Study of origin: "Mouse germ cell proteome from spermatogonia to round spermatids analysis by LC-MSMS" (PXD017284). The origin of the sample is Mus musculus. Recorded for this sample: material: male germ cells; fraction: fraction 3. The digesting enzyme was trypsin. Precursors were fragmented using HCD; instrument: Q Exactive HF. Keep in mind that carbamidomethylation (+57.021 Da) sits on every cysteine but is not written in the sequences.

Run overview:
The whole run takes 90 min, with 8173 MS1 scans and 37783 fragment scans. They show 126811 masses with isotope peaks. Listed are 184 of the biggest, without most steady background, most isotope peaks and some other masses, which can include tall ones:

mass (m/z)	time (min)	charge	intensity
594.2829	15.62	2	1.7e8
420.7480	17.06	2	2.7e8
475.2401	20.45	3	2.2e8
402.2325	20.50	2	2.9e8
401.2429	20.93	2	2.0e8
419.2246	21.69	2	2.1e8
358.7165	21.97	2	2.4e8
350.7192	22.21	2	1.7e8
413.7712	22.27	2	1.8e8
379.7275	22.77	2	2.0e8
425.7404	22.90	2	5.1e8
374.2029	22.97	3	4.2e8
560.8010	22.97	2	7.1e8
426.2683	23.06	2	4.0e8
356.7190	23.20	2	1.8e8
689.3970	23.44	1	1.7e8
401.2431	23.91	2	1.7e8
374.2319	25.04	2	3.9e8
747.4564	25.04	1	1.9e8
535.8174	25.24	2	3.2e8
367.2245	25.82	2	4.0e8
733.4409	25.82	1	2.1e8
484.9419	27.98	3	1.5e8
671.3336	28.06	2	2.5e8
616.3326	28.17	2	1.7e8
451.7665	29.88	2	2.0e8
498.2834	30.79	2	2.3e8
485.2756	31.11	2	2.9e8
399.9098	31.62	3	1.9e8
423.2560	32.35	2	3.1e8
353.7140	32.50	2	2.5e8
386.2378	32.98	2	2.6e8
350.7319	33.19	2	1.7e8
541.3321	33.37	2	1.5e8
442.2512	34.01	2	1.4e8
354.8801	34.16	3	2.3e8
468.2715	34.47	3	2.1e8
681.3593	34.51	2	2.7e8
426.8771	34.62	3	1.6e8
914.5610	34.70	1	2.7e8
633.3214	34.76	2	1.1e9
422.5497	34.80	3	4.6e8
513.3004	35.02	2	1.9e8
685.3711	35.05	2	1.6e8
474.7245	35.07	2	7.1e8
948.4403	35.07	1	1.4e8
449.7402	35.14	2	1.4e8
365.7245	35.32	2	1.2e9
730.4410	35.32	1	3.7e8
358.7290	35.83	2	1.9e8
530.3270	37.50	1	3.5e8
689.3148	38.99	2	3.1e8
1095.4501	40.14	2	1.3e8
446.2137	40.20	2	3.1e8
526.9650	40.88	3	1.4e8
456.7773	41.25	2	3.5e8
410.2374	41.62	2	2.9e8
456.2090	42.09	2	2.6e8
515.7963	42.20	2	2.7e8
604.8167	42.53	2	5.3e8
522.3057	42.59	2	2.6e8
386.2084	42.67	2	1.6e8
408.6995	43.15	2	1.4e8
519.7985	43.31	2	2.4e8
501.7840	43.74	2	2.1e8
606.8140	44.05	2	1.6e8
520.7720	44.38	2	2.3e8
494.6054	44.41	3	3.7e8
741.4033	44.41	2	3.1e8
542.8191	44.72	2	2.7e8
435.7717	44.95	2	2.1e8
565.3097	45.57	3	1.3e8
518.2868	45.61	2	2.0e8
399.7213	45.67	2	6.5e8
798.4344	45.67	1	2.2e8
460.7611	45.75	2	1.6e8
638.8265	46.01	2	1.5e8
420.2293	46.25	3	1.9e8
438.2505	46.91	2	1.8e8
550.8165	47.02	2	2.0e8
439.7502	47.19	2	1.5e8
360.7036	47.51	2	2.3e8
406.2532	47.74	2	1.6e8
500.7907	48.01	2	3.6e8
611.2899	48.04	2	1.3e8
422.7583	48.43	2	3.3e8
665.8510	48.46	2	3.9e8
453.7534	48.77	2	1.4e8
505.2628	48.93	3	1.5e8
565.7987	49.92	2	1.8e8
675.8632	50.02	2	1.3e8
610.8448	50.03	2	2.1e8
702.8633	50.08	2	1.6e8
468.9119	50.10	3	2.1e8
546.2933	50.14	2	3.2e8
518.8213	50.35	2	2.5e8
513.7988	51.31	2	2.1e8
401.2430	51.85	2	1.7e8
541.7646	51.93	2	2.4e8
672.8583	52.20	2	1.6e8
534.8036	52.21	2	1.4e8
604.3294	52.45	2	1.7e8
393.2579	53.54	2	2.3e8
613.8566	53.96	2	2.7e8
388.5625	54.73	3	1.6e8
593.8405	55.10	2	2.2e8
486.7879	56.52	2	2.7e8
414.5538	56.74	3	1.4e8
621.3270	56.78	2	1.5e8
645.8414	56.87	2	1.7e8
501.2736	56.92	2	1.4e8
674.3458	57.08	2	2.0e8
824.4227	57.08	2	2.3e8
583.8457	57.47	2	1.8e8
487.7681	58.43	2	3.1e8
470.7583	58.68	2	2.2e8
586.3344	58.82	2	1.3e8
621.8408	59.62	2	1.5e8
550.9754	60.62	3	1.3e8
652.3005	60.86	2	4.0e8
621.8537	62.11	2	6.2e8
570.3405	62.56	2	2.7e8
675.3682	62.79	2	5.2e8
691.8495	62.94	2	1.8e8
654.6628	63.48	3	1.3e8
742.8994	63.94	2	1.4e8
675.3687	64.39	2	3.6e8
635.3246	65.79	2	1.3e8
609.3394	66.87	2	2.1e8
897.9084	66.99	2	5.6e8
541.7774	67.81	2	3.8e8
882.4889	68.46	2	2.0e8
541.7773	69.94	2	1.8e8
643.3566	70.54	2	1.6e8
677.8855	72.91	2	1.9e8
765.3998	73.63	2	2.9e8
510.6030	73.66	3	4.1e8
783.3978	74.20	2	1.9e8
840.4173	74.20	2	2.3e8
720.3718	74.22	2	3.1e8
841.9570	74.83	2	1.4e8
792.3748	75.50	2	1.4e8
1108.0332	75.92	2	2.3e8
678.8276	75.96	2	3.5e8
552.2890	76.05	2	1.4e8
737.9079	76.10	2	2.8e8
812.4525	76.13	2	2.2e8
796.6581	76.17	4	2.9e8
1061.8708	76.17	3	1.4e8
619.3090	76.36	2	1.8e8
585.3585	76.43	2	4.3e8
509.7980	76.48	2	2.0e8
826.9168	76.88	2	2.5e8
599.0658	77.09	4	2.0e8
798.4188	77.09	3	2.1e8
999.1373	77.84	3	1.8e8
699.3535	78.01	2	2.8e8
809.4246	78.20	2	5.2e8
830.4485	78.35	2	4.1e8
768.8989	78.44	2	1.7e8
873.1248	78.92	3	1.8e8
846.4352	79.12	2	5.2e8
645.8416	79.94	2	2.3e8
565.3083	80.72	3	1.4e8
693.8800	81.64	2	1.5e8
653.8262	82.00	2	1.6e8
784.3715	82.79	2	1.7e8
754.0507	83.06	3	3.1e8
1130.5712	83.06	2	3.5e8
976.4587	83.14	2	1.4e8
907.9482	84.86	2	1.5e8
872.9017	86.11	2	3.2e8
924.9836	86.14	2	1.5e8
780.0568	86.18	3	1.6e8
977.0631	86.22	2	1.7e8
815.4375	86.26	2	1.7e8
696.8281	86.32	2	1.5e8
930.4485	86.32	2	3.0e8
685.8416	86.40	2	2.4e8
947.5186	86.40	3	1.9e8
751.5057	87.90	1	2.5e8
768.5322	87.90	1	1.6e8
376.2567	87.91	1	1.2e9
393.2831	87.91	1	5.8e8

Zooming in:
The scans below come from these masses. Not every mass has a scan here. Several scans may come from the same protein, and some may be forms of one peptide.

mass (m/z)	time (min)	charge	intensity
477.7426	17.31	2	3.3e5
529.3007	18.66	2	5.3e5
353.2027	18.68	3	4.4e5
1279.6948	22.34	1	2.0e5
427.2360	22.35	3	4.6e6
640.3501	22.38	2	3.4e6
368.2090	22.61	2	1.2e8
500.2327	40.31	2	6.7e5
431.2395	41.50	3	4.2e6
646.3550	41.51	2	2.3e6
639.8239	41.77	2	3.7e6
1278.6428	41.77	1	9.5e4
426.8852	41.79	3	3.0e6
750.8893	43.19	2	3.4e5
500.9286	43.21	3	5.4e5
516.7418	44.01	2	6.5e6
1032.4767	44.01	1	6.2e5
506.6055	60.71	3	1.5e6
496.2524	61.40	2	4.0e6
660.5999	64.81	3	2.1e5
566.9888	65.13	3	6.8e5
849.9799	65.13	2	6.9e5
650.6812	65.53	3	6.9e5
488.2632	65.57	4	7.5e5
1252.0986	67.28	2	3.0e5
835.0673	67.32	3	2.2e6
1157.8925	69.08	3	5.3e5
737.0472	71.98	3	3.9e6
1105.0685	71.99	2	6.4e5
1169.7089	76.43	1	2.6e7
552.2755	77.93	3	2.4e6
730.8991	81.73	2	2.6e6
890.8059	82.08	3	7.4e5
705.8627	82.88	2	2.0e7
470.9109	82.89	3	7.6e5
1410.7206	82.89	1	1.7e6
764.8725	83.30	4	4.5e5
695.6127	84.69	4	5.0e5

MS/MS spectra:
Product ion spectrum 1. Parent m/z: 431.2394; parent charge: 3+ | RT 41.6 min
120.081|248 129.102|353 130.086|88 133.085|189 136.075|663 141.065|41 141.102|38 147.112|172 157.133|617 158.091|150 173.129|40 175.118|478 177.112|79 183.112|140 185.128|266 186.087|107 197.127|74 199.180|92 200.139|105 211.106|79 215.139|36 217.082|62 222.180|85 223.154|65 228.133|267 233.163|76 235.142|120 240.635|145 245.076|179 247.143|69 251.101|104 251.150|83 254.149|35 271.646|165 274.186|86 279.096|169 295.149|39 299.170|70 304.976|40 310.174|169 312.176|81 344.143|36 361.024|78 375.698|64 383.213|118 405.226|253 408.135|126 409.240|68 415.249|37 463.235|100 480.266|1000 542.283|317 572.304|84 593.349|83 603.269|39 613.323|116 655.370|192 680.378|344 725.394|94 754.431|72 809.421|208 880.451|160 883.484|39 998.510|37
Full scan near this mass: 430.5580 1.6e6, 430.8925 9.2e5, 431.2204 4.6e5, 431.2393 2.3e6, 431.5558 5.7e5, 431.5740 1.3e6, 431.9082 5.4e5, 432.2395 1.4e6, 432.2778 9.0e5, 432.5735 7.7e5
Explained peaks:
175.118 → y1 +R
312.176 → y2 +H
383.213 → y3 +A
480.266 → y4 +P
240.635 → y4++
593.349 → y5 +L
680.378 → y6 +S
809.421 → y7 +E
880.451 → y8 +A
185.128 → b2 +AL
158.091 → y1-NH3
295.149 → y2-NH3
463.235 → y4-NH3
157.133 → a2
299.170 → int. LNA
Proposed sequence: ALLNAESLPAHR, probability 99%
From: Exonuclease 3'-5' domain-containing protein 2 (Exd2, Q8VEG4)
Likely interfering peptide: KYDEVLHMVR (3+, m/z 430.56): y2 274.186, y3 405.226, y4 542.283, y5 655.370, y6 754.431

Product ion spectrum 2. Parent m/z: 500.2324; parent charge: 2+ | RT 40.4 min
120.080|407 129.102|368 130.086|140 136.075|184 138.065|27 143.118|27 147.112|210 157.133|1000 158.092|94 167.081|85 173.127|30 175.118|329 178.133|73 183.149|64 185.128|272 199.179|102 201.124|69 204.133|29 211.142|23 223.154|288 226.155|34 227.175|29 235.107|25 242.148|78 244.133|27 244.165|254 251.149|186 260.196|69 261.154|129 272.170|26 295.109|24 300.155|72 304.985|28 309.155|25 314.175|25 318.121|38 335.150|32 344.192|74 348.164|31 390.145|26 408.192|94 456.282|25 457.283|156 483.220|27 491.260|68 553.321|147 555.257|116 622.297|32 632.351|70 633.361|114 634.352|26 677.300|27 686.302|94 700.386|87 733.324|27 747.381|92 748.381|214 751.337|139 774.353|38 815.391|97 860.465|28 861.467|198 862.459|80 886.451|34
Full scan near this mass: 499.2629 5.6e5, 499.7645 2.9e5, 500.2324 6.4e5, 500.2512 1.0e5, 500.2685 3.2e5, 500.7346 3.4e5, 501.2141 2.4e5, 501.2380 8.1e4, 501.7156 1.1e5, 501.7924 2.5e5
Explained peaks:
147.112 → y1 +K
261.154 → y2 +N
408.192 → y3 +M[Oxidation]
555.257 → y4 +F
686.302 → y5 +M
185.128 → b2 +AI
314.175 → b3 +E
129.102 → y1-H2O
130.086 → y1-NH3
244.133 → y2-NH3
344.192 → y3-CH4SO
491.260 → y4-CH4SO
622.297 → y5-CH4SO
751.337 → y6-CH4SO
157.133 → a2
120.080 → Imm-F
Proposed sequence: AIEMFM[Oxidation]NK, probability 99%
From: Bystin (Bysl, O54825)

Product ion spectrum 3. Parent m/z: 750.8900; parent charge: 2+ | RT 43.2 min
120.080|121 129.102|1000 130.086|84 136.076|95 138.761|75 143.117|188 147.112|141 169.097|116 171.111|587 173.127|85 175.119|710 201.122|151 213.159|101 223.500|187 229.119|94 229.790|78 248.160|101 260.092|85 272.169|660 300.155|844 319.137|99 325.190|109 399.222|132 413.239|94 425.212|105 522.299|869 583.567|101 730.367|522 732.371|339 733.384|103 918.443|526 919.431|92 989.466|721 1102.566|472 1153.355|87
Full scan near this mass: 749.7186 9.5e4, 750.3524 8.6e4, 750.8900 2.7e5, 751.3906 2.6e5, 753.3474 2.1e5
Explained peaks:
175.119 → y1 +R
425.212 → y3 +YS
732.371 → y6 +GHL
918.443 → y8 +GE
989.466 → y9 +A
1102.566 → y10 +L
171.111 → b2 +VA
300.155 → b3 +E
399.222 → b4 +V
143.117 → a2
201.122 → int. EV-CO
213.159 → int. VL
229.119 → int. EV
413.239 → int. AEVL
136.076 → Imm-Y
Proposed sequence: VAEVLAGEGHLYSR, probability 99%
From: Fatty acid synthase (Fasn, P19096)

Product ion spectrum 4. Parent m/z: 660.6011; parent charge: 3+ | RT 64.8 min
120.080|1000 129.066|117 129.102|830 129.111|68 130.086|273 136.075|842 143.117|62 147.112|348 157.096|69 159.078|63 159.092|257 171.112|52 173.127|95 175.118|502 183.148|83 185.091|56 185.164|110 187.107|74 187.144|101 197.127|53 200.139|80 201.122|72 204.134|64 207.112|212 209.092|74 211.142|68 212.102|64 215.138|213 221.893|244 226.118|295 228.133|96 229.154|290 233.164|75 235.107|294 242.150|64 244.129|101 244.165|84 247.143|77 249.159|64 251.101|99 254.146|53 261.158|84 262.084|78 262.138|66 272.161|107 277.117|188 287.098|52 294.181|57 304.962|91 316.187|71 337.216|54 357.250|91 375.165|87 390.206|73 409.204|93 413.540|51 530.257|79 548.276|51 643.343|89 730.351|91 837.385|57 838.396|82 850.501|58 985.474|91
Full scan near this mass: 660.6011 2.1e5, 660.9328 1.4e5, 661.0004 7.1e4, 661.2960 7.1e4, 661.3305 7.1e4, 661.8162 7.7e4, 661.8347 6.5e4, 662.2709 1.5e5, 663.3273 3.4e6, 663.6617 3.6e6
Explained peaks: nothing assigned
Proposed sequence: unidentified

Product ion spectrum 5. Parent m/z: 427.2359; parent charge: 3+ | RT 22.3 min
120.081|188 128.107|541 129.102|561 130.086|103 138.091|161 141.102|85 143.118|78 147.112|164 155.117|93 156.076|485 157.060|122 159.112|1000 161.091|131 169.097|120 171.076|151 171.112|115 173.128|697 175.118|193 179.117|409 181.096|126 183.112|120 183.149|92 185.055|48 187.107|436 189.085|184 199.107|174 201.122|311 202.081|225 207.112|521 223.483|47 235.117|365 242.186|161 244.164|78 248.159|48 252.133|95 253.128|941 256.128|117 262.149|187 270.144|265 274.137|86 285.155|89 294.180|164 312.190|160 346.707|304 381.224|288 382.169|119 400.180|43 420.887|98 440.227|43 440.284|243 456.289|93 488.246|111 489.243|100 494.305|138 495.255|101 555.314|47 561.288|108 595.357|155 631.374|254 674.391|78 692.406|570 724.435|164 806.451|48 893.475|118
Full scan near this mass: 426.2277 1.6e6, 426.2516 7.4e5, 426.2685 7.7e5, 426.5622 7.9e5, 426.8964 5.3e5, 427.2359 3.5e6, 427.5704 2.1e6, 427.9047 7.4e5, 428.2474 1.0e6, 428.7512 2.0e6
Explained peaks:
156.076 → y1 +H
253.128 → y2 +P
381.224 → y3 +K
494.305 → y4 +I
595.357 → y5 +T
692.406 → y6 +P
346.707 → y6++
806.451 → y7 +N
893.475 → y8 +S
201.122 → b2 +VT
235.117 → y2-H2O
674.391 → y6-H2O
183.112 → b2-H2O
270.144 → b3-H2O
173.128 → a2
256.128 → int. SVS-H2O
274.137 → int. SVS
294.180 → int. PTI-H2O
312.190 → int. PTI
400.180 → int. SNPT
440.284 → int. PTIK
Proposed sequence: VTSVSNPTIKPH, probability 99%
From: Rho guanine nucleotide exchange factor 7 (Arhgef7, Q9ES28)

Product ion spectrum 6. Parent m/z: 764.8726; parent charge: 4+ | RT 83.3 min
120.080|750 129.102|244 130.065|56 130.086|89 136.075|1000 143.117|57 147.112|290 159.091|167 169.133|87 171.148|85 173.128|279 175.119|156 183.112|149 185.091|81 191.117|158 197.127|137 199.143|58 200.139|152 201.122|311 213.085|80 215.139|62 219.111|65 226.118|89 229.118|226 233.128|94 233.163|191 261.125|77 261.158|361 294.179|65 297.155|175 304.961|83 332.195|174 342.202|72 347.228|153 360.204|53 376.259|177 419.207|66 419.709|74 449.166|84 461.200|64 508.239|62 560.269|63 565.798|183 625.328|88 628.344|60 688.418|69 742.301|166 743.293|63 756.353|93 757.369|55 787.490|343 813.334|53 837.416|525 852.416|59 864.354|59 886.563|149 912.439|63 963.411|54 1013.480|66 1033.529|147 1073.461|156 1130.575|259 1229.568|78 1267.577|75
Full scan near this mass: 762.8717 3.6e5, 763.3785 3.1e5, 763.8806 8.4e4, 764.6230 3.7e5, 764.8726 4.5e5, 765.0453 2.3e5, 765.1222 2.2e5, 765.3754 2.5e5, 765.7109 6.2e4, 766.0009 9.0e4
Explained peaks:
147.112 → y1 +K
625.328 → y5
837.416 → y7 +PD
419.207 → y7++
1033.529 → y9 +PV
1130.575 → y10 +P
565.798 → y10++
261.158 → b2 +LF
332.195 → b3 +A
628.344 → b6 +PAQ
129.102 → y1-H2O
130.086 → y1-NH3
261.125 → y2-NH3
233.163 → a2
169.133 → int. PV-CO
173.128 → int. LS-CO
183.112 → int. LS-H2O
185.091 → int. DP-CO
191.117 → int. FA-CO
197.127 → int. PV
201.122 → int. LS
213.085 → int. DP
219.111 → int. FA
294.179 → int. PPV
297.155 → int. PAQ
461.200 → int. PDFT
560.269 → int. PDFTV
120.080 → Imm-F
136.075 → Imm-Y
419.709 → y7++ isotope
Proposed sequence: LFAPAQSQDDPYLSIYDPPVPDFTVMK with an M+2 precursor, probability 90%
From: Mannose-6-phosphate isomerase (Mpi, Q924M7)

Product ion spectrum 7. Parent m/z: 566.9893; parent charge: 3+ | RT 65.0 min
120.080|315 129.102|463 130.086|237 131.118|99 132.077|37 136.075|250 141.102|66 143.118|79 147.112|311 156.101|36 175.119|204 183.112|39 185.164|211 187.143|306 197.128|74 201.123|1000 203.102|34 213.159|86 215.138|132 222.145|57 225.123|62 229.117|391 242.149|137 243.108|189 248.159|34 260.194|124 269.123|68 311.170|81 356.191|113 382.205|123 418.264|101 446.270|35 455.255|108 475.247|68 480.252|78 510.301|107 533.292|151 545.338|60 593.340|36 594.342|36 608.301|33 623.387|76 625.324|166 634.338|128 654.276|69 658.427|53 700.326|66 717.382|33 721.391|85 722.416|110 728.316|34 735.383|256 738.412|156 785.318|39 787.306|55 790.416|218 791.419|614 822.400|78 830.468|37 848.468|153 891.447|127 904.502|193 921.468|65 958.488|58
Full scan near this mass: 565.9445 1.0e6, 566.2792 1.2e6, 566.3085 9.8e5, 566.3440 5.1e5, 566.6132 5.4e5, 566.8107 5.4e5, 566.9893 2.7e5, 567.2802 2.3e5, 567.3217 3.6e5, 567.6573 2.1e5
Explained peaks:
147.112 → y1 +K
260.194 → y2 +L
418.264 → y4 +GT
533.292 → y5 +N[Deamidated]
634.338 → y6 +T
735.383 → y7 +T
848.468 → y8 +L
229.117 → b2 +DI
625.324 → b6
738.412 → b7 +L
129.102 → y1-H2O
130.086 → y1-NH3
608.301 → b6-NH3
721.391 → b7-NH3
201.123 → a2
269.123 → int. PGN
382.205 → int. PGNL
Proposed sequence: DIKPGNLLLTTN[Deamidated]GTLK, probability 99%
From: Serine/threonine-protein kinase STK11 (Stk11, Q9WTK7)

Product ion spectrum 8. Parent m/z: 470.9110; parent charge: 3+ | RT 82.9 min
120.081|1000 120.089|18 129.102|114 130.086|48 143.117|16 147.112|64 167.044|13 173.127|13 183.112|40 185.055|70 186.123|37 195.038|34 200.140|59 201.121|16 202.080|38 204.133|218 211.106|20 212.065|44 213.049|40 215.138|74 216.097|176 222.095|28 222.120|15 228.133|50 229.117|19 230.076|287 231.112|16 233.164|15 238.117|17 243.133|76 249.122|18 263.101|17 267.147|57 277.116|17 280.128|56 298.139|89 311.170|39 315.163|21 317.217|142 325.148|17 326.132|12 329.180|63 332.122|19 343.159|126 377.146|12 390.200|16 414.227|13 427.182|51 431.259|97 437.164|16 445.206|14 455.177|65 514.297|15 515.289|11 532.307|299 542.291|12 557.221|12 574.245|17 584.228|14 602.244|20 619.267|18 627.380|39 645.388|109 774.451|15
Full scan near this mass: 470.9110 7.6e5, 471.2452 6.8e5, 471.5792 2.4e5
Explained peaks:
147.112 → y1 +K
204.133 → y2 +G
317.217 → y3 +L
431.259 → y4 +N
532.307 → y5 +T
645.388 → y6 +L
230.076 → b2 +DN
343.159 → b3 +L
619.267 → b5 +EF
129.102 → y1-H2O
130.086 → y1-NH3
186.123 → y2-H2O
514.297 → y5-H2O
627.380 → y6-H2O
774.451 → y7-H2O
212.065 → b2-H2O
213.049 → b2-NH3
325.148 → b3-H2O
326.132 → b3-NH3
455.177 → b4-NH3
602.244 → b5-NH3
202.080 → a2
315.163 → a3
200.140 → int. NL-CO
215.138 → int. LT
216.097 → int. TN
228.133 → int. NL
243.133 → int. LE
249.122 → int. EF-CO
277.116 → int. EF
311.170 → int. LTN-H2O
329.180 → int. LTN
390.200 → int. LEF
120.081 → Imm-F
Proposed sequence: DNLEFFLTNLGK, probability 99%
From: Fatty acid synthase (Fasn, P19096)

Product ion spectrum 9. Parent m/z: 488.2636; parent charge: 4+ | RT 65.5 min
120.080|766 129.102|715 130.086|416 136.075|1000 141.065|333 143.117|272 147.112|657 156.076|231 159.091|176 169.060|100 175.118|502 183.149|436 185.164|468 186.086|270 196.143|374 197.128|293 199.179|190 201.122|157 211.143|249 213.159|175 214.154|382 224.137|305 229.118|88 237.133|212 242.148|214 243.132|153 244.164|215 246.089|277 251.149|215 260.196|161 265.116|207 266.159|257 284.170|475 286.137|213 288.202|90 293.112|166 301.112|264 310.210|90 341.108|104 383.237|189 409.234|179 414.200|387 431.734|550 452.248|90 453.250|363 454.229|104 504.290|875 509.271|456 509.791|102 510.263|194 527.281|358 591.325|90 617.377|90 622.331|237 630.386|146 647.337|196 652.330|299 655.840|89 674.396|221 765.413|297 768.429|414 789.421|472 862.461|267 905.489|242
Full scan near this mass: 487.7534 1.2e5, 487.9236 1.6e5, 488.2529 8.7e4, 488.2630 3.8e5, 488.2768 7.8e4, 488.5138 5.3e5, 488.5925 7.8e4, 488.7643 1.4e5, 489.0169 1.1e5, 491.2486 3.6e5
Explained peaks:
147.112 → y1 +K
284.170 → y2 +H
383.237 → y3 +V
768.429 → y7
905.489 → y8 +H
453.250 → y8++
509.791 → y9++ +L
591.325 → y10++ +Y
655.840 → y11++ +E
242.148 → b2 +QL
527.281 → b5 +IDG
129.102 → y1-H2O
130.086 → y1-NH3
266.159 → y2-H2O
647.337 → y11-NH3++
224.137 → b2-H2O
452.248 → b4-H2O
509.271 → b5-H2O
214.154 → a2
286.137 → int. IDG
136.075 → Imm-Y
Proposed sequence: QLIDGLEYLHSQGIVHK, probability 99%
From: Serine/threonine-protein kinase STK11 (Stk11, Q9WTK7)

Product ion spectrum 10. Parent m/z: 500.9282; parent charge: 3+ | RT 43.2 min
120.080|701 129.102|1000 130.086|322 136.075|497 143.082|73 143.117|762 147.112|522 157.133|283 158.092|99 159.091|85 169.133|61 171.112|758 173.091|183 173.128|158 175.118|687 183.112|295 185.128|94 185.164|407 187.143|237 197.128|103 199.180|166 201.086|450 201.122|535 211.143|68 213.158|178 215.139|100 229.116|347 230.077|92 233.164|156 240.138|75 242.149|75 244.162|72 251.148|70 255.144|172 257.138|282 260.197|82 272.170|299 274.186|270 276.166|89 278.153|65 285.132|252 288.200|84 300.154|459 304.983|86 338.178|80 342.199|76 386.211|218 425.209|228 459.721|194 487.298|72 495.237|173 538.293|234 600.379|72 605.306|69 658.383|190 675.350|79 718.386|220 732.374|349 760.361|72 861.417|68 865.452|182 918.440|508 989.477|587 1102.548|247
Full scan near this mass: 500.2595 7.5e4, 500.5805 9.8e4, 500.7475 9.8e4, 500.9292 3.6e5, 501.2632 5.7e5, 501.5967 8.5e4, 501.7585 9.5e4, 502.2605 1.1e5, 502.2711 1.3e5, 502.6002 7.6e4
Same neutral mass as scan 3, at another charge and at about the same time. Recurring here: that scan's b2, b3, y1, y3, y6, y8, y9 and y10.
Explained peaks:
175.118 → y1 +R
425.209 → y3 +YS
538.293 → y4 +L
675.350 → y5 +H
338.178 → y5++
732.374 → y6 +G
861.417 → y7 +E
918.440 → y8 +G
459.721 → y8++
989.477 → y9 +A
495.237 → y9++
1102.548 → y10 +L
171.112 → b2 +VA
300.154 → b3 +E
158.092 → y1-NH3
143.117 → a2
242.149 → int. LAG
342.199 → int. EVL
136.075 → Imm-Y
Proposed sequence: VAEVLAGEGHLYSR, probability 99%
From: Fatty acid synthase (Fasn, P19096)

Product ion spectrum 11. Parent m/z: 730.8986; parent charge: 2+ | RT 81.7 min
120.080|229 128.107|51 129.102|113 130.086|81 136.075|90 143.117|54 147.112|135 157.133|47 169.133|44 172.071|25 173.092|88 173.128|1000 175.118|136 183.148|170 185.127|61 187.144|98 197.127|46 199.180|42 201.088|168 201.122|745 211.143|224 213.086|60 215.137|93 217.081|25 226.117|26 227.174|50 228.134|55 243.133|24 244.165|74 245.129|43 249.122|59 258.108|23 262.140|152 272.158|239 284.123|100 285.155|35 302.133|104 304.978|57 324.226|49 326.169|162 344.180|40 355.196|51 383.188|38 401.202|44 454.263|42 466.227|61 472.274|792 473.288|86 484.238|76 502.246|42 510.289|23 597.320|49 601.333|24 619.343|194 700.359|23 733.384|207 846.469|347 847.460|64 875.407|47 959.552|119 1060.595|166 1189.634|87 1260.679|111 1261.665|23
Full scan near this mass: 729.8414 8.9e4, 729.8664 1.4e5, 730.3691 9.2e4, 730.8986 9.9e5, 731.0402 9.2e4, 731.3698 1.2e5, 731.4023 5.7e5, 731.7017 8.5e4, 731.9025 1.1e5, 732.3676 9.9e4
Explained peaks:
147.112 → y1 +K
262.140 → y2 +D
472.274 → y4 +PL
619.343 → y5 +F
733.384 → y6 +N
846.469 → y7 +L
959.552 → y8 +I
1060.595 → y9 +T
1189.634 → y10 +E
1260.679 → y11 +A
201.122 → b2 +SL
272.158 → b3 +A
401.202 → b4 +E
502.246 → b5 +T
129.102 → y1-H2O
130.086 → y1-NH3
454.263 → y4-H2O
601.333 → y5-H2O
383.188 → b4-H2O
484.238 → b5-H2O
597.320 → b6-H2O
173.128 → a2
244.165 → a3
157.133 → int. LA-CO
183.148 → int. PL-CO
185.127 → int. LA
187.144 → int. TI-CO
197.127 → int. TI-H2O
199.180 → int. IL-CO
211.143 → int. PL
215.137 → int. TI
227.174 → int. IL
228.134 → int. LN
245.129 → int. FP
284.123 → int. AET-H2O
302.133 → int. AET
326.169 → int. PLD
344.180 → int. ETI
120.080 → Imm-F
Proposed sequence: SLAETILNFPLDK, probability 99%
From: Exonuclease 3'-5' domain-containing protein 2 (Exd2, Q8VEG4)

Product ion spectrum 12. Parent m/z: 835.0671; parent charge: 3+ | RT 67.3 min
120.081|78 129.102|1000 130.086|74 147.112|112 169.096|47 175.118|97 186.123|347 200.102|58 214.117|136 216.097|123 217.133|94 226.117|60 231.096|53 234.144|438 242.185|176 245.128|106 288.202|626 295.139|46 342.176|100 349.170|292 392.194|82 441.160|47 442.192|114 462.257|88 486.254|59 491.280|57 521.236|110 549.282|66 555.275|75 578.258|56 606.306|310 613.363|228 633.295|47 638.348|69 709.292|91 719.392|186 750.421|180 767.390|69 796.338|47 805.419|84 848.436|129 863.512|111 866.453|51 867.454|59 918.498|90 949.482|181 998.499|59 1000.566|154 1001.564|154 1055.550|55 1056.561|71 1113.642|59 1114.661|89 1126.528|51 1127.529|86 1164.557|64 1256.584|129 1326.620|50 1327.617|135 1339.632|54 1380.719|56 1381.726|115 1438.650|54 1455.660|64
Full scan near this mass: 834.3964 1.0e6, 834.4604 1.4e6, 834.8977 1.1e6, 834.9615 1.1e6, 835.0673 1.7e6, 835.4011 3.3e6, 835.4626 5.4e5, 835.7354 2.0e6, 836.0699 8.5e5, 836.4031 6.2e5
Explained peaks:
147.112 → y1 +K
234.144 → y2 +S
349.170 → y3 +N[Deamidated]
462.257 → y4 +L
549.282 → y5 +S
606.306 → y6 +G
719.392 → y7 +I
848.436 → y8 +E
949.482 → y9 +T
1164.557 → y11 +SQ
242.185 → b2 +LK
1339.632 → b12
129.102 → y1-H2O
130.086 → y1-NH3
295.139 → y6-NH3++
1126.528 → b21-H2O++
392.194 → int. PFF
521.236 → int. PFFE
578.258 → int. PFFEG
120.081 → Imm-F
Proposed sequence: LKPFFEGMSQSSSQTEIGSLN[Deamidated]SK, probability 99%
From: Phosphofurin acidic cluster sorting protein 1 (Pacs1, Q8K212)

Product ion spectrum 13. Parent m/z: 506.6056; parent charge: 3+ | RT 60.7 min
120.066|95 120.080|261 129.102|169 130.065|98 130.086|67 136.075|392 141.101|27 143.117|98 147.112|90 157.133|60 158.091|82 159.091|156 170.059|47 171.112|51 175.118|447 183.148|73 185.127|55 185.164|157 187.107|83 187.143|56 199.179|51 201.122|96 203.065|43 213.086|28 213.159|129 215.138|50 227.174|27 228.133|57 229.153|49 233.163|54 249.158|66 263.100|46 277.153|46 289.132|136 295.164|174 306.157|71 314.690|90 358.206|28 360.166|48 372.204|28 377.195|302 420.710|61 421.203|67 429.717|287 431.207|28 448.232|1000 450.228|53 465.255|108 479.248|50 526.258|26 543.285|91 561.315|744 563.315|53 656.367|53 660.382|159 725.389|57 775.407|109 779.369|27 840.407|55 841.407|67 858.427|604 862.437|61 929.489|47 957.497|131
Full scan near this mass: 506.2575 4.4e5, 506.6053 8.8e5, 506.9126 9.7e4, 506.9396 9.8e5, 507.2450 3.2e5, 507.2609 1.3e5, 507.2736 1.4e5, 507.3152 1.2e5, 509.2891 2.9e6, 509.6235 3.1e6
Explained peaks:
175.118 → y1 +R
306.157 → y2 +M
377.195 → y3 +A
448.232 → y4 +A
561.315 → y5 +L
660.382 → y6 +V
775.407 → y7 +N[Deamidated]
862.437 → y8 +S
543.285 → b4
656.367 → b5 +L
372.204 → b6++ +S
858.427 → b7 +N[Deamidated]
429.717 → b7++
957.497 → b8 +V
479.248 → b8++
158.091 → y1-NH3
289.132 → y2-NH3
360.166 → y3-NH3
431.207 → y4-NH3
526.258 → b4-NH3
725.389 → b6-H2O
841.407 → b7-NH3
420.710 → b7-H2O++
421.203 → b7-NH3++
157.133 → int. LA-CO
185.127 → int. LA
185.164 → int. VL-CO
201.122 → int. LS
203.065 → int. SN[Deamidated]
213.159 → int. VL
Proposed sequence: KREELSN[Deamidated]VLAAMR, probability 99%
From: Large ribosomal subunit protein eL36 (Rpl36, P47964)

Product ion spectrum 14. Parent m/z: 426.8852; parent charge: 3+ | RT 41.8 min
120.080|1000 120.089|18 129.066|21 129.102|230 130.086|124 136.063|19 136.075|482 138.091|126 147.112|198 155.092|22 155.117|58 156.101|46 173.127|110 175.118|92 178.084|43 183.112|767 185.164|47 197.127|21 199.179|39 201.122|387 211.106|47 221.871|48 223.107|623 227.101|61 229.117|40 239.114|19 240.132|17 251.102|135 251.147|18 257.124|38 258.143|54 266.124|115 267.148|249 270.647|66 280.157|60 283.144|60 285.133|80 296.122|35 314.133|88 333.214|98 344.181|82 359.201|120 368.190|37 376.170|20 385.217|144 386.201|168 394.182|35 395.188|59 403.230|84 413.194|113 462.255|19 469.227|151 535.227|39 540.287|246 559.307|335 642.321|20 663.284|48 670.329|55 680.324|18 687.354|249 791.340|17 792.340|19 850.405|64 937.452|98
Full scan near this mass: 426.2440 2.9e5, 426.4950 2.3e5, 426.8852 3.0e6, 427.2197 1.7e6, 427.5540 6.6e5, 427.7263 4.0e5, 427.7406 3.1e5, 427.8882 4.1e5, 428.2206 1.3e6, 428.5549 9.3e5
Explained peaks:
147.112 → y1 +K
138.091 → y2++ +Q
403.230 → y3 +Q
540.287 → y4 +H
270.647 → y4++
687.354 → y5 +F
344.181 → y5++
937.452 → y7 +SY
469.227 → y7++
229.117 → b2 +EV
129.102 → y1-H2O
130.086 → y1-NH3
258.143 → y2-NH3
385.217 → y3-H2O
386.201 → y3-NH3
670.329 → y5-NH3
211.106 → b2-H2O
201.122 → a2
223.107 → int. SY-CO
251.102 → int. SY
257.124 → int. QQ
266.124 → int. HQ
285.133 → int. FH
394.182 → int. HQQ
413.194 → int. FHQ
535.227 → int. SYFH
120.080 → Imm-F
136.075 → Imm-Y
Proposed sequence: EVLSYFHQQK, probability 99%
From: Condensin-2 complex subunit G2 (Ncapg2, Q6DFV1)

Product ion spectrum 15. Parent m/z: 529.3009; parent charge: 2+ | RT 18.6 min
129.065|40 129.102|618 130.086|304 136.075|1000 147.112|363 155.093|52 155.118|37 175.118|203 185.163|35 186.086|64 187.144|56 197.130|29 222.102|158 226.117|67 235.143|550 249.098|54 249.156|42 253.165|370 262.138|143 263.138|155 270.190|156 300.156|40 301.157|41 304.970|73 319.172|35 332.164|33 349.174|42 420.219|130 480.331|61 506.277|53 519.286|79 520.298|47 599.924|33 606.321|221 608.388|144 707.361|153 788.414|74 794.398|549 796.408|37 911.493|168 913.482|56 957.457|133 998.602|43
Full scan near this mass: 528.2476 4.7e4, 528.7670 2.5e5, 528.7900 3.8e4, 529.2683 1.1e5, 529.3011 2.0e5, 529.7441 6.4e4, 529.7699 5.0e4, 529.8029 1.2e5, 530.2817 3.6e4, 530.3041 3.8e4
Explained peaks:
147.112 → y1 +K
262.138 → y2 +D
349.174 → y3 +S
788.414 → y7
270.190 → b2 +LR
480.331 → b4 +PL
608.388 → b5 +Q
911.493 → b8 +TSD
129.102 → y1-H2O
130.086 → y1-NH3
253.165 → b2-NH3
520.298 → p-H2O++
Proposed sequence: LRPLQTSDK, probability 99%
From: Rho guanine nucleotide exchange factor 7 (Arhgef7, Q9ES28)

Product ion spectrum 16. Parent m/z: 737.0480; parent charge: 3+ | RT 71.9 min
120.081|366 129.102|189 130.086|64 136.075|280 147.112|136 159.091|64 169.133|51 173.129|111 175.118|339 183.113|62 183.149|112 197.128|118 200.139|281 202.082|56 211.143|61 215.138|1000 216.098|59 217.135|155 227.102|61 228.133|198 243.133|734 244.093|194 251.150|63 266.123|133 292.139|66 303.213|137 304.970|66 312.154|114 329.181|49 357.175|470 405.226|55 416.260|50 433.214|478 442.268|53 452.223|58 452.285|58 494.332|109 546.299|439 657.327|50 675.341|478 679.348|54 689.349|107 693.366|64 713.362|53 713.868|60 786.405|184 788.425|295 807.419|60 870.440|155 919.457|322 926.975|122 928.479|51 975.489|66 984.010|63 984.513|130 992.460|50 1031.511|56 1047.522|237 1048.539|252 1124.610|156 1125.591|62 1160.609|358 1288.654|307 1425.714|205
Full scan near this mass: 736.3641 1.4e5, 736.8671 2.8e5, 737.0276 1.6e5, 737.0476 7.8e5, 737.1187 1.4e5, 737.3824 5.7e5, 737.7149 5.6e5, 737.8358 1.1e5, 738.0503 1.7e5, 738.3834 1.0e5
Explained peaks:
175.118 → y1 +R
433.214 → y4 +GSN
546.299 → y5 +L
675.341 → y6 +E
788.425 → y7 +L
919.457 → y8 +M
1047.522 → y9 +Q
1160.609 → y10 +L
1288.654 → y11 +Q
1425.714 → y12 +H
713.362 → y12++
870.440 → y15++ +SNL
926.975 → y16++ +I
984.010 → y17++ +N
1048.539 → y18++ +E
243.133 → b2 +IE
357.175 → b3 +N
657.327 → y6-H2O
975.489 → y17-NH3++
1031.511 → b9-H2O
215.138 → a2
329.181 → a3
200.139 → int. NI-CO
202.082 → int. SN
216.098 → int. EN-CO
228.133 → int. NI
244.093 → int. EN
251.150 → int. LH
266.123 → int. HQ
452.223 → int. SNLH
713.868 → y12++ isotope
984.513 → y17++ isotope
Proposed sequence: IENISNLHQLQMLELGSNR, probability 99%
From: Protein phosphatase 1 regulatory subunit 7 (Ppp1r7, Q3UM45)

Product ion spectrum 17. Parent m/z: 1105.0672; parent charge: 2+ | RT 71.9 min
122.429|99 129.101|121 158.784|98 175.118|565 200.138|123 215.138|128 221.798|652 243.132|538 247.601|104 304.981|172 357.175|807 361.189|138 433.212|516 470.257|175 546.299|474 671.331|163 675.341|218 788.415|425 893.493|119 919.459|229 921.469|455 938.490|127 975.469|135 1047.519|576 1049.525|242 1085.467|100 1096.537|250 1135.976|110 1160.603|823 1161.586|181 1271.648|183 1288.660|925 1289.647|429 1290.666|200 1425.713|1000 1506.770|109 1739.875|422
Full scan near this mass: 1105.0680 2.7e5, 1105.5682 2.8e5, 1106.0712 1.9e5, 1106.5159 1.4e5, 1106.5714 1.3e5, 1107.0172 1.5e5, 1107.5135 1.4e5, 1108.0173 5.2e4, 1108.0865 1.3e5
The same neutral mass as scan 16, in a different charge state and at about the same time. The peaks in common include scan 16's y5, y6, y7, y8, y9, y10, y11 and y12.
Explained peaks:
175.118 → y1 +R
433.212 → y4 +GSN
546.299 → y5 +L
675.341 → y6 +E
788.415 → y7 +L
919.459 → y8 +M
1047.519 → y9 +Q
1160.603 → y10 +L
1288.660 → y11 +Q
1425.713 → y12 +H
1739.875 → y15 +SNL
243.132 → b2 +IE
357.175 → b3 +N
470.257 → b4 +I
671.331 → b6 +SN
921.469 → b8 +LH
1049.525 → b9 +Q
1290.666 → b11 +LQ
1271.648 → y11-NH3
215.138 → a2
1096.537 → p-NH3++
Proposed sequence: IENISNLHQLQMLELGSNR, probability 99%
From: Protein phosphatase 1 regulatory subunit 7 (Ppp1r7, Q3UM45)

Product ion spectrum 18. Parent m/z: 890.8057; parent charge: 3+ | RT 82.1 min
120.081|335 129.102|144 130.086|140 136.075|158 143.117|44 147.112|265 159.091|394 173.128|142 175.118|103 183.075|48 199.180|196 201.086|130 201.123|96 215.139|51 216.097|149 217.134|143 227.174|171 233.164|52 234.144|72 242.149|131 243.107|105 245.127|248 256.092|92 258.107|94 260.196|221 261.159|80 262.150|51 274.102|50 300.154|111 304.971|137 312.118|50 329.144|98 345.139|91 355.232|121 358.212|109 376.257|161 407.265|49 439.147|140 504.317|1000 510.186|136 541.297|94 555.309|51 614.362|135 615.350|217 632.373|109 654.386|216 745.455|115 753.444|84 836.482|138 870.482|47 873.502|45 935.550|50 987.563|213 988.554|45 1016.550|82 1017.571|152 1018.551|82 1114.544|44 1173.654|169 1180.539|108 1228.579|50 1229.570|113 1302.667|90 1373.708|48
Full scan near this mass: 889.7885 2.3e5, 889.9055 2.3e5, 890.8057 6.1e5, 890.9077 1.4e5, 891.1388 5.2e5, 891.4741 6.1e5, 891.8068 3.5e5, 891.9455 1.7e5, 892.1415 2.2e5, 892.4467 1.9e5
Explained peaks:
147.112 → y1 +K
260.196 → y2 +L
407.265 → y3 +F
504.317 → y4 +P
632.373 → y5 +Q
745.455 → y6 +I
873.502 → y7 +Q
987.563 → y8 +N
1173.654 → y9 +W
1302.667 → y10 +E
1373.708 → y11 +A
227.174 → b2 +IL
355.232 → b3 +Q
555.309 → b5 +AE
654.386 → b6 +V
753.444 → b7 +V
129.102 → y1-H2O
130.086 → y1-NH3
615.350 → y5-NH3
1114.544 → y19-NH3++
836.482 → b8-H2O
935.550 → b9-H2O
199.180 → a2
173.128 → int. VT-CO
183.075 → int. AE-H2O
201.086 → int. AE
201.123 → int. VT
216.097 → int. SQ
217.134 → int. PF-CO
233.164 → int. FL-CO
242.149 → int. LQ
243.107 → int. NQ
245.127 → int. PF
258.107 → int. QE
261.159 → int. FL
300.154 → int. AEV
329.144 → int. QAE
345.139 → int. SQE
358.212 → int. PFL
120.081 → Imm-F
159.091 → Imm-W
Proposed sequence: ILQAEVVTVSQEAEWNQIQPFLK, probability 99%
From: Exonuclease 3'-5' domain-containing protein 2 (Exd2, Q8VEG4)

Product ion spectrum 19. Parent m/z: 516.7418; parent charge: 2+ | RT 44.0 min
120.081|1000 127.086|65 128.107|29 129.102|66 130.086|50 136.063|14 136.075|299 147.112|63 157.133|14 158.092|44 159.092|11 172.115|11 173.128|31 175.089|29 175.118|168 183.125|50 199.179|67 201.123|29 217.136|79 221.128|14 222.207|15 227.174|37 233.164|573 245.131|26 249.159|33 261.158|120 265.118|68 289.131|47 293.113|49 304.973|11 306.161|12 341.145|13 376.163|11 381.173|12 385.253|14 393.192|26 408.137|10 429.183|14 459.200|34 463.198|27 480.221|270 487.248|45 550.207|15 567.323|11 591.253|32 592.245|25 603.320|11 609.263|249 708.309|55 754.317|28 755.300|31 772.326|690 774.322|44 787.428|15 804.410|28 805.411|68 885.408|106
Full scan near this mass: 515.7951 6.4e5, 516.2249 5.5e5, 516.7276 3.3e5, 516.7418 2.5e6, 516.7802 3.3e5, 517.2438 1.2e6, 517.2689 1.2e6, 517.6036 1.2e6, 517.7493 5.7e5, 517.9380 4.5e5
Explained peaks:
175.118 → y1 +R
306.161 → y2 +M
393.192 → y3 +S
480.221 → y4 +S
609.263 → y5 +E
772.326 → y6 +Y
885.408 → y7 +L
261.158 → b2 +FL
158.092 → y1-NH3
289.131 → y2-NH3
376.163 → y3-NH3
463.198 → y4-NH3
591.253 → y5-H2O
754.317 → y6-H2O
755.300 → y6-NH3
233.164 → a2
265.118 → int. YE-CO
293.113 → int. YE
120.081 → Imm-F
136.075 → Imm-Y
Proposed sequence: FLYESSMR, probability 99%
From: Condensin-2 complex subunit G2 (Ncapg2, Q6DFV1)

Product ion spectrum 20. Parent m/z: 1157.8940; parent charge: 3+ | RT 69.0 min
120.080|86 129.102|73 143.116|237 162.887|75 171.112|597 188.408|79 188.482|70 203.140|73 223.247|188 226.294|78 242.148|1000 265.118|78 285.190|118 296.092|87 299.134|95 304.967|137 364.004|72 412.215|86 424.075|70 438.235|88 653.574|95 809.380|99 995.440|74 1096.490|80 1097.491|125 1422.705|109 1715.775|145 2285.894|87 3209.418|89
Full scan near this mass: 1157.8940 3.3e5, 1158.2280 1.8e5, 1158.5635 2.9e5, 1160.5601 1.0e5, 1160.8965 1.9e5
Explained peaks:
438.235 → y3 +YQK
809.380 → y6 +NEQ
995.440 → y7 +W
1096.490 → y8 +T
1422.705 → y11 +QVV
171.112 → b2 +GL
242.148 → b3 +A
129.102 → y1-H2O
143.116 → a2
299.134 → int. PSN
412.215 → int. PSNL
1097.491 → y8 isotope
Proposed sequence: GLAAPSNLSMNQNLEGHSGAVQVVTWNEQYQK with an M+1 precursor, probability 55%
From: WD repeat-containing protein 35 (Wdr35, Q8BND3), if the peptide is right

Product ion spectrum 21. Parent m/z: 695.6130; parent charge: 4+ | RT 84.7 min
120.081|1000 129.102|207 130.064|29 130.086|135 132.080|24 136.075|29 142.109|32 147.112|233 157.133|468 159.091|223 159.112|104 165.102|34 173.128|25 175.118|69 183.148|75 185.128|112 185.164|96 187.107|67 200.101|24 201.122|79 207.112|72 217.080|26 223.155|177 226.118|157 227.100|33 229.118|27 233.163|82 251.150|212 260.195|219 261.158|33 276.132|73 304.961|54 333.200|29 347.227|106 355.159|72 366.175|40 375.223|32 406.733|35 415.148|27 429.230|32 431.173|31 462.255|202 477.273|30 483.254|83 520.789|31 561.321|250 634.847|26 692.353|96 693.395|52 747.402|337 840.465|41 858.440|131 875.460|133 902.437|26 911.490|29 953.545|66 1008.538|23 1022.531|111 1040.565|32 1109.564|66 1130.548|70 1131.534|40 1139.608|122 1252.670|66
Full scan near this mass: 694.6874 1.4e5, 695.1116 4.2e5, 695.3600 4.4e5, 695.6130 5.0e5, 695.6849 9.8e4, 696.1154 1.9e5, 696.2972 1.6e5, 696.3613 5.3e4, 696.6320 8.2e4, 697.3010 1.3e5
Explained peaks:
147.112 → y1 +K
260.195 → y2 +L
347.227 → y3 +S
462.255 → y4 +D
561.321 → y5 +V
747.402 → y6 +W
875.460 → y7 +Q
1022.531 → y8 +F
1109.564 → y9 +S
185.128 → b2 +AI
129.102 → y1-H2O
130.086 → y1-NH3
858.440 → y7-NH3
429.230 → y7-H2O++
157.133 → a2
159.112 → int. SV-CO
173.128 → int. LS-CO
187.107 → int. SV
201.122 → int. LS
217.080 → int. DT
226.118 → int. PQ
229.118 → int. VE
233.163 → int. IF-CO
261.158 → int. IF
276.132 → int. FQ
355.159 → int. PQE
431.173 → int. SVED
483.254 → int. PQEK
693.395 → int. PQEKPI
120.081 → Imm-F
159.091 → Imm-W
Proposed sequence: AIPQEKPIFLSVEDTSFQWVDSLK with an M+2 precursor, probability 90%
From: Fatty acid synthase (Fasn, P19096)

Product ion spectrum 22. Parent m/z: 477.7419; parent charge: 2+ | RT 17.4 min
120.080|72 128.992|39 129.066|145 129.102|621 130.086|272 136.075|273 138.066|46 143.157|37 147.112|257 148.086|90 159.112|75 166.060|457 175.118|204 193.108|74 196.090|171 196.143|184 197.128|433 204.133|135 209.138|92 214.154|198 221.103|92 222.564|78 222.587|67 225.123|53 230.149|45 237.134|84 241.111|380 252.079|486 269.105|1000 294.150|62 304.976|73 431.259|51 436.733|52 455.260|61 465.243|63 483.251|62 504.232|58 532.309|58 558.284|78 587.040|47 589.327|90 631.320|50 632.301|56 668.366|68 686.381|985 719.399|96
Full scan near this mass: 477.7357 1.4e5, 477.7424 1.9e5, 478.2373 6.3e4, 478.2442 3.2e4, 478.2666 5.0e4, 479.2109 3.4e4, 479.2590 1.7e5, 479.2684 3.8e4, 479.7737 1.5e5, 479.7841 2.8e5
Explained peaks:
147.112 → y1 +K
204.133 → y2 +G
431.259 → y5 +GGL
532.309 → y6 +T
589.327 → y7 +G
686.381 → y8 +P
269.105 → b2 +MH
129.102 → y1-H2O
130.086 → y1-NH3
668.366 → y8-H2O
241.111 → a2
483.251 → int. PGTGGL
Proposed sequence: MHPGTGGLGK, probability 99%
From: Coiled-coil domain-containing protein 141 (Ccdc141, E9Q8Q6)

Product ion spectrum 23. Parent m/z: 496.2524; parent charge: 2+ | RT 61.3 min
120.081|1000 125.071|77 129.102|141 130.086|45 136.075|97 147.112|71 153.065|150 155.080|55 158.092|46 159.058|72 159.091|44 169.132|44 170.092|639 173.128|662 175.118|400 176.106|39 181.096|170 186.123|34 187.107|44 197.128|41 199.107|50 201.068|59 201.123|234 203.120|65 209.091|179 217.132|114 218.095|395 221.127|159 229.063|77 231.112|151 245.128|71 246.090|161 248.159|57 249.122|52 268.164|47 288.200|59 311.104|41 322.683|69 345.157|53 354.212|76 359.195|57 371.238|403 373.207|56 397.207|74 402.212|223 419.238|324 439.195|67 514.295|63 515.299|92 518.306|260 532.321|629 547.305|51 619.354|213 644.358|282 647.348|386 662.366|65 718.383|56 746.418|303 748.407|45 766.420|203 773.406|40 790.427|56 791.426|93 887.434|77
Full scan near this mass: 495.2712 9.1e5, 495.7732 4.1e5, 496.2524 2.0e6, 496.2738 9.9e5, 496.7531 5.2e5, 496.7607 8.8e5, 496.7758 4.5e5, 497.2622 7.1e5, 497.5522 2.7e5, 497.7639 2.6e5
Explained peaks:
175.118 → y1 +R
419.238 → y3 +PF
532.321 → y4 +I
647.348 → y5 +D
746.418 → y6 +V
246.090 → b2 +NM
345.157 → b3 +V
158.092 → y1-NH3
402.212 → y3-NH3
515.299 → y4-NH3
229.063 → b2-NH3
218.095 → a2
217.132 → int. PF-CO
245.128 → int. PF
120.081 → Imm-F
Proposed sequence: NMVDIPFR, probability 99%
From: Exonuclease 3'-5' domain-containing protein 2 (Exd2, Q8VEG4)

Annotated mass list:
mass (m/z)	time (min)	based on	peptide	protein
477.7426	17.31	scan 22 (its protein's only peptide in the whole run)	MHPGTGGLGK	Ccdc141 (rests on one peptide)
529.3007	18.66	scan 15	LRPLQTSDK	Arhgef7
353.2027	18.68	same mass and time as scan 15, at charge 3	LRPLQTSDK	Arhgef7
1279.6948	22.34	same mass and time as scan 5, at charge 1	VTSVSNPTIKPH	Arhgef7
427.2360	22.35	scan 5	VTSVSNPTIKPH	Arhgef7
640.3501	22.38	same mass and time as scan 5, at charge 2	VTSVSNPTIKPH	Arhgef7
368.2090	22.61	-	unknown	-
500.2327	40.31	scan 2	AIEMFM[Oxidation]NK	Bysl
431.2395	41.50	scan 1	ALLNAESLPAHR	Exd2
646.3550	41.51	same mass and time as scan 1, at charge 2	ALLNAESLPAHR	Exd2
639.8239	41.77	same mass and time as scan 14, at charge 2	EVLSYFHQQK	Ncapg2
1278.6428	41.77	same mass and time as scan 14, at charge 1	EVLSYFHQQK	Ncapg2
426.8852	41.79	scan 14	EVLSYFHQQK	Ncapg2
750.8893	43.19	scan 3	VAEVLAGEGHLYSR	Fasn
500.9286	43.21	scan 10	VAEVLAGEGHLYSR	Fasn
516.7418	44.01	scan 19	FLYESSMR	Ncapg2
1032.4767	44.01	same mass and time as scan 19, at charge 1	FLYESSMR	Ncapg2
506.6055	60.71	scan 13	KREELSN[Deamidated]VLAAMR	Rpl36
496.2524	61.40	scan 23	NMVDIPFR	Exd2
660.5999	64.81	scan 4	unknown	-
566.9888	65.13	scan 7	DIKPGNLLLTTN[Deamidated]GTLK	Stk11
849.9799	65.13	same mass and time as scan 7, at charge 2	DIKPGNLLLTTN[Deamidated]GTLK	Stk11
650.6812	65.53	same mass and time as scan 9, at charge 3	QLIDGLEYLHSQGIVHK	Stk11
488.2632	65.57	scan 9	QLIDGLEYLHSQGIVHK	Stk11
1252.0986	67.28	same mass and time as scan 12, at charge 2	LKPFFEGMSQSSSQTEIGSLN[Deamidated]SK	Pacs1
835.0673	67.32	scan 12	LKPFFEGMSQSSSQTEIGSLN[Deamidated]SK	Pacs1
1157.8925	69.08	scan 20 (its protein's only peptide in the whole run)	GLAAPSNLSMNQNLEGHSGAVQVVTWNEQYQK with an M+1 precursor (uncertain)	Wdr35, if the peptide is right (rests on one peptide)
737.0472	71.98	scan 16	IENISNLHQLQMLELGSNR	Ppp1r7
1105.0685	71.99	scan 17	IENISNLHQLQMLELGSNR	Ppp1r7
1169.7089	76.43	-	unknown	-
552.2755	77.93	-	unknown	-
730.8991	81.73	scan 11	SLAETILNFPLDK	Exd2
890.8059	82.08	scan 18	ILQAEVVTVSQEAEWNQIQPFLK	Exd2
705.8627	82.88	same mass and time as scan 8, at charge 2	DNLEFFLTNLGK	Fasn
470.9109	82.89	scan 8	DNLEFFLTNLGK	Fasn
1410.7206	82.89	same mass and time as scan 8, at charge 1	DNLEFFLTNLGK	Fasn
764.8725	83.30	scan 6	LFAPAQSQDDPYLSIYDPPVPDFTVMK with an M+2 precursor	Mpi
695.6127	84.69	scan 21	AIPQEKPIFLSVEDTSFQWVDSLK with an M+2 precursor	Fasn

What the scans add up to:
- Scans 1, 11, 18 and 23: 4 peptides of Exonuclease 3'-5' domain-containing protein 2 (Exd2, Q8VEG4). These scans cover residues 103-125, 238-250, 315-322 and 537-548 of its 650 residues.
- Scans 3, 8, 10 and 21: 3 peptides of Fatty acid synthase (Fasn, P19096). These scans cover residues 791-802, 1237-1250 and 1400-1423 of its 2504 residues.
- Scans 5 and 15: 2 peptides of Rho guanine nucleotide exchange factor 7 (Arhgef7, Q9ES28). These scans cover residues 277-285 and 558-569 of its 862 residues.
- Scans 7 and 9: 2 peptides of Serine/threonine-protein kinase STK11 (Stk11, Q9WTK7). These scans cover residues 159-191 of its 436 residues.
- Scans 14 and 19: 2 peptides of Condensin-2 complex subunit G2 (Ncapg2, Q6DFV1). These scans cover residues 308-317 and 1123-1130 of its 1138 residues.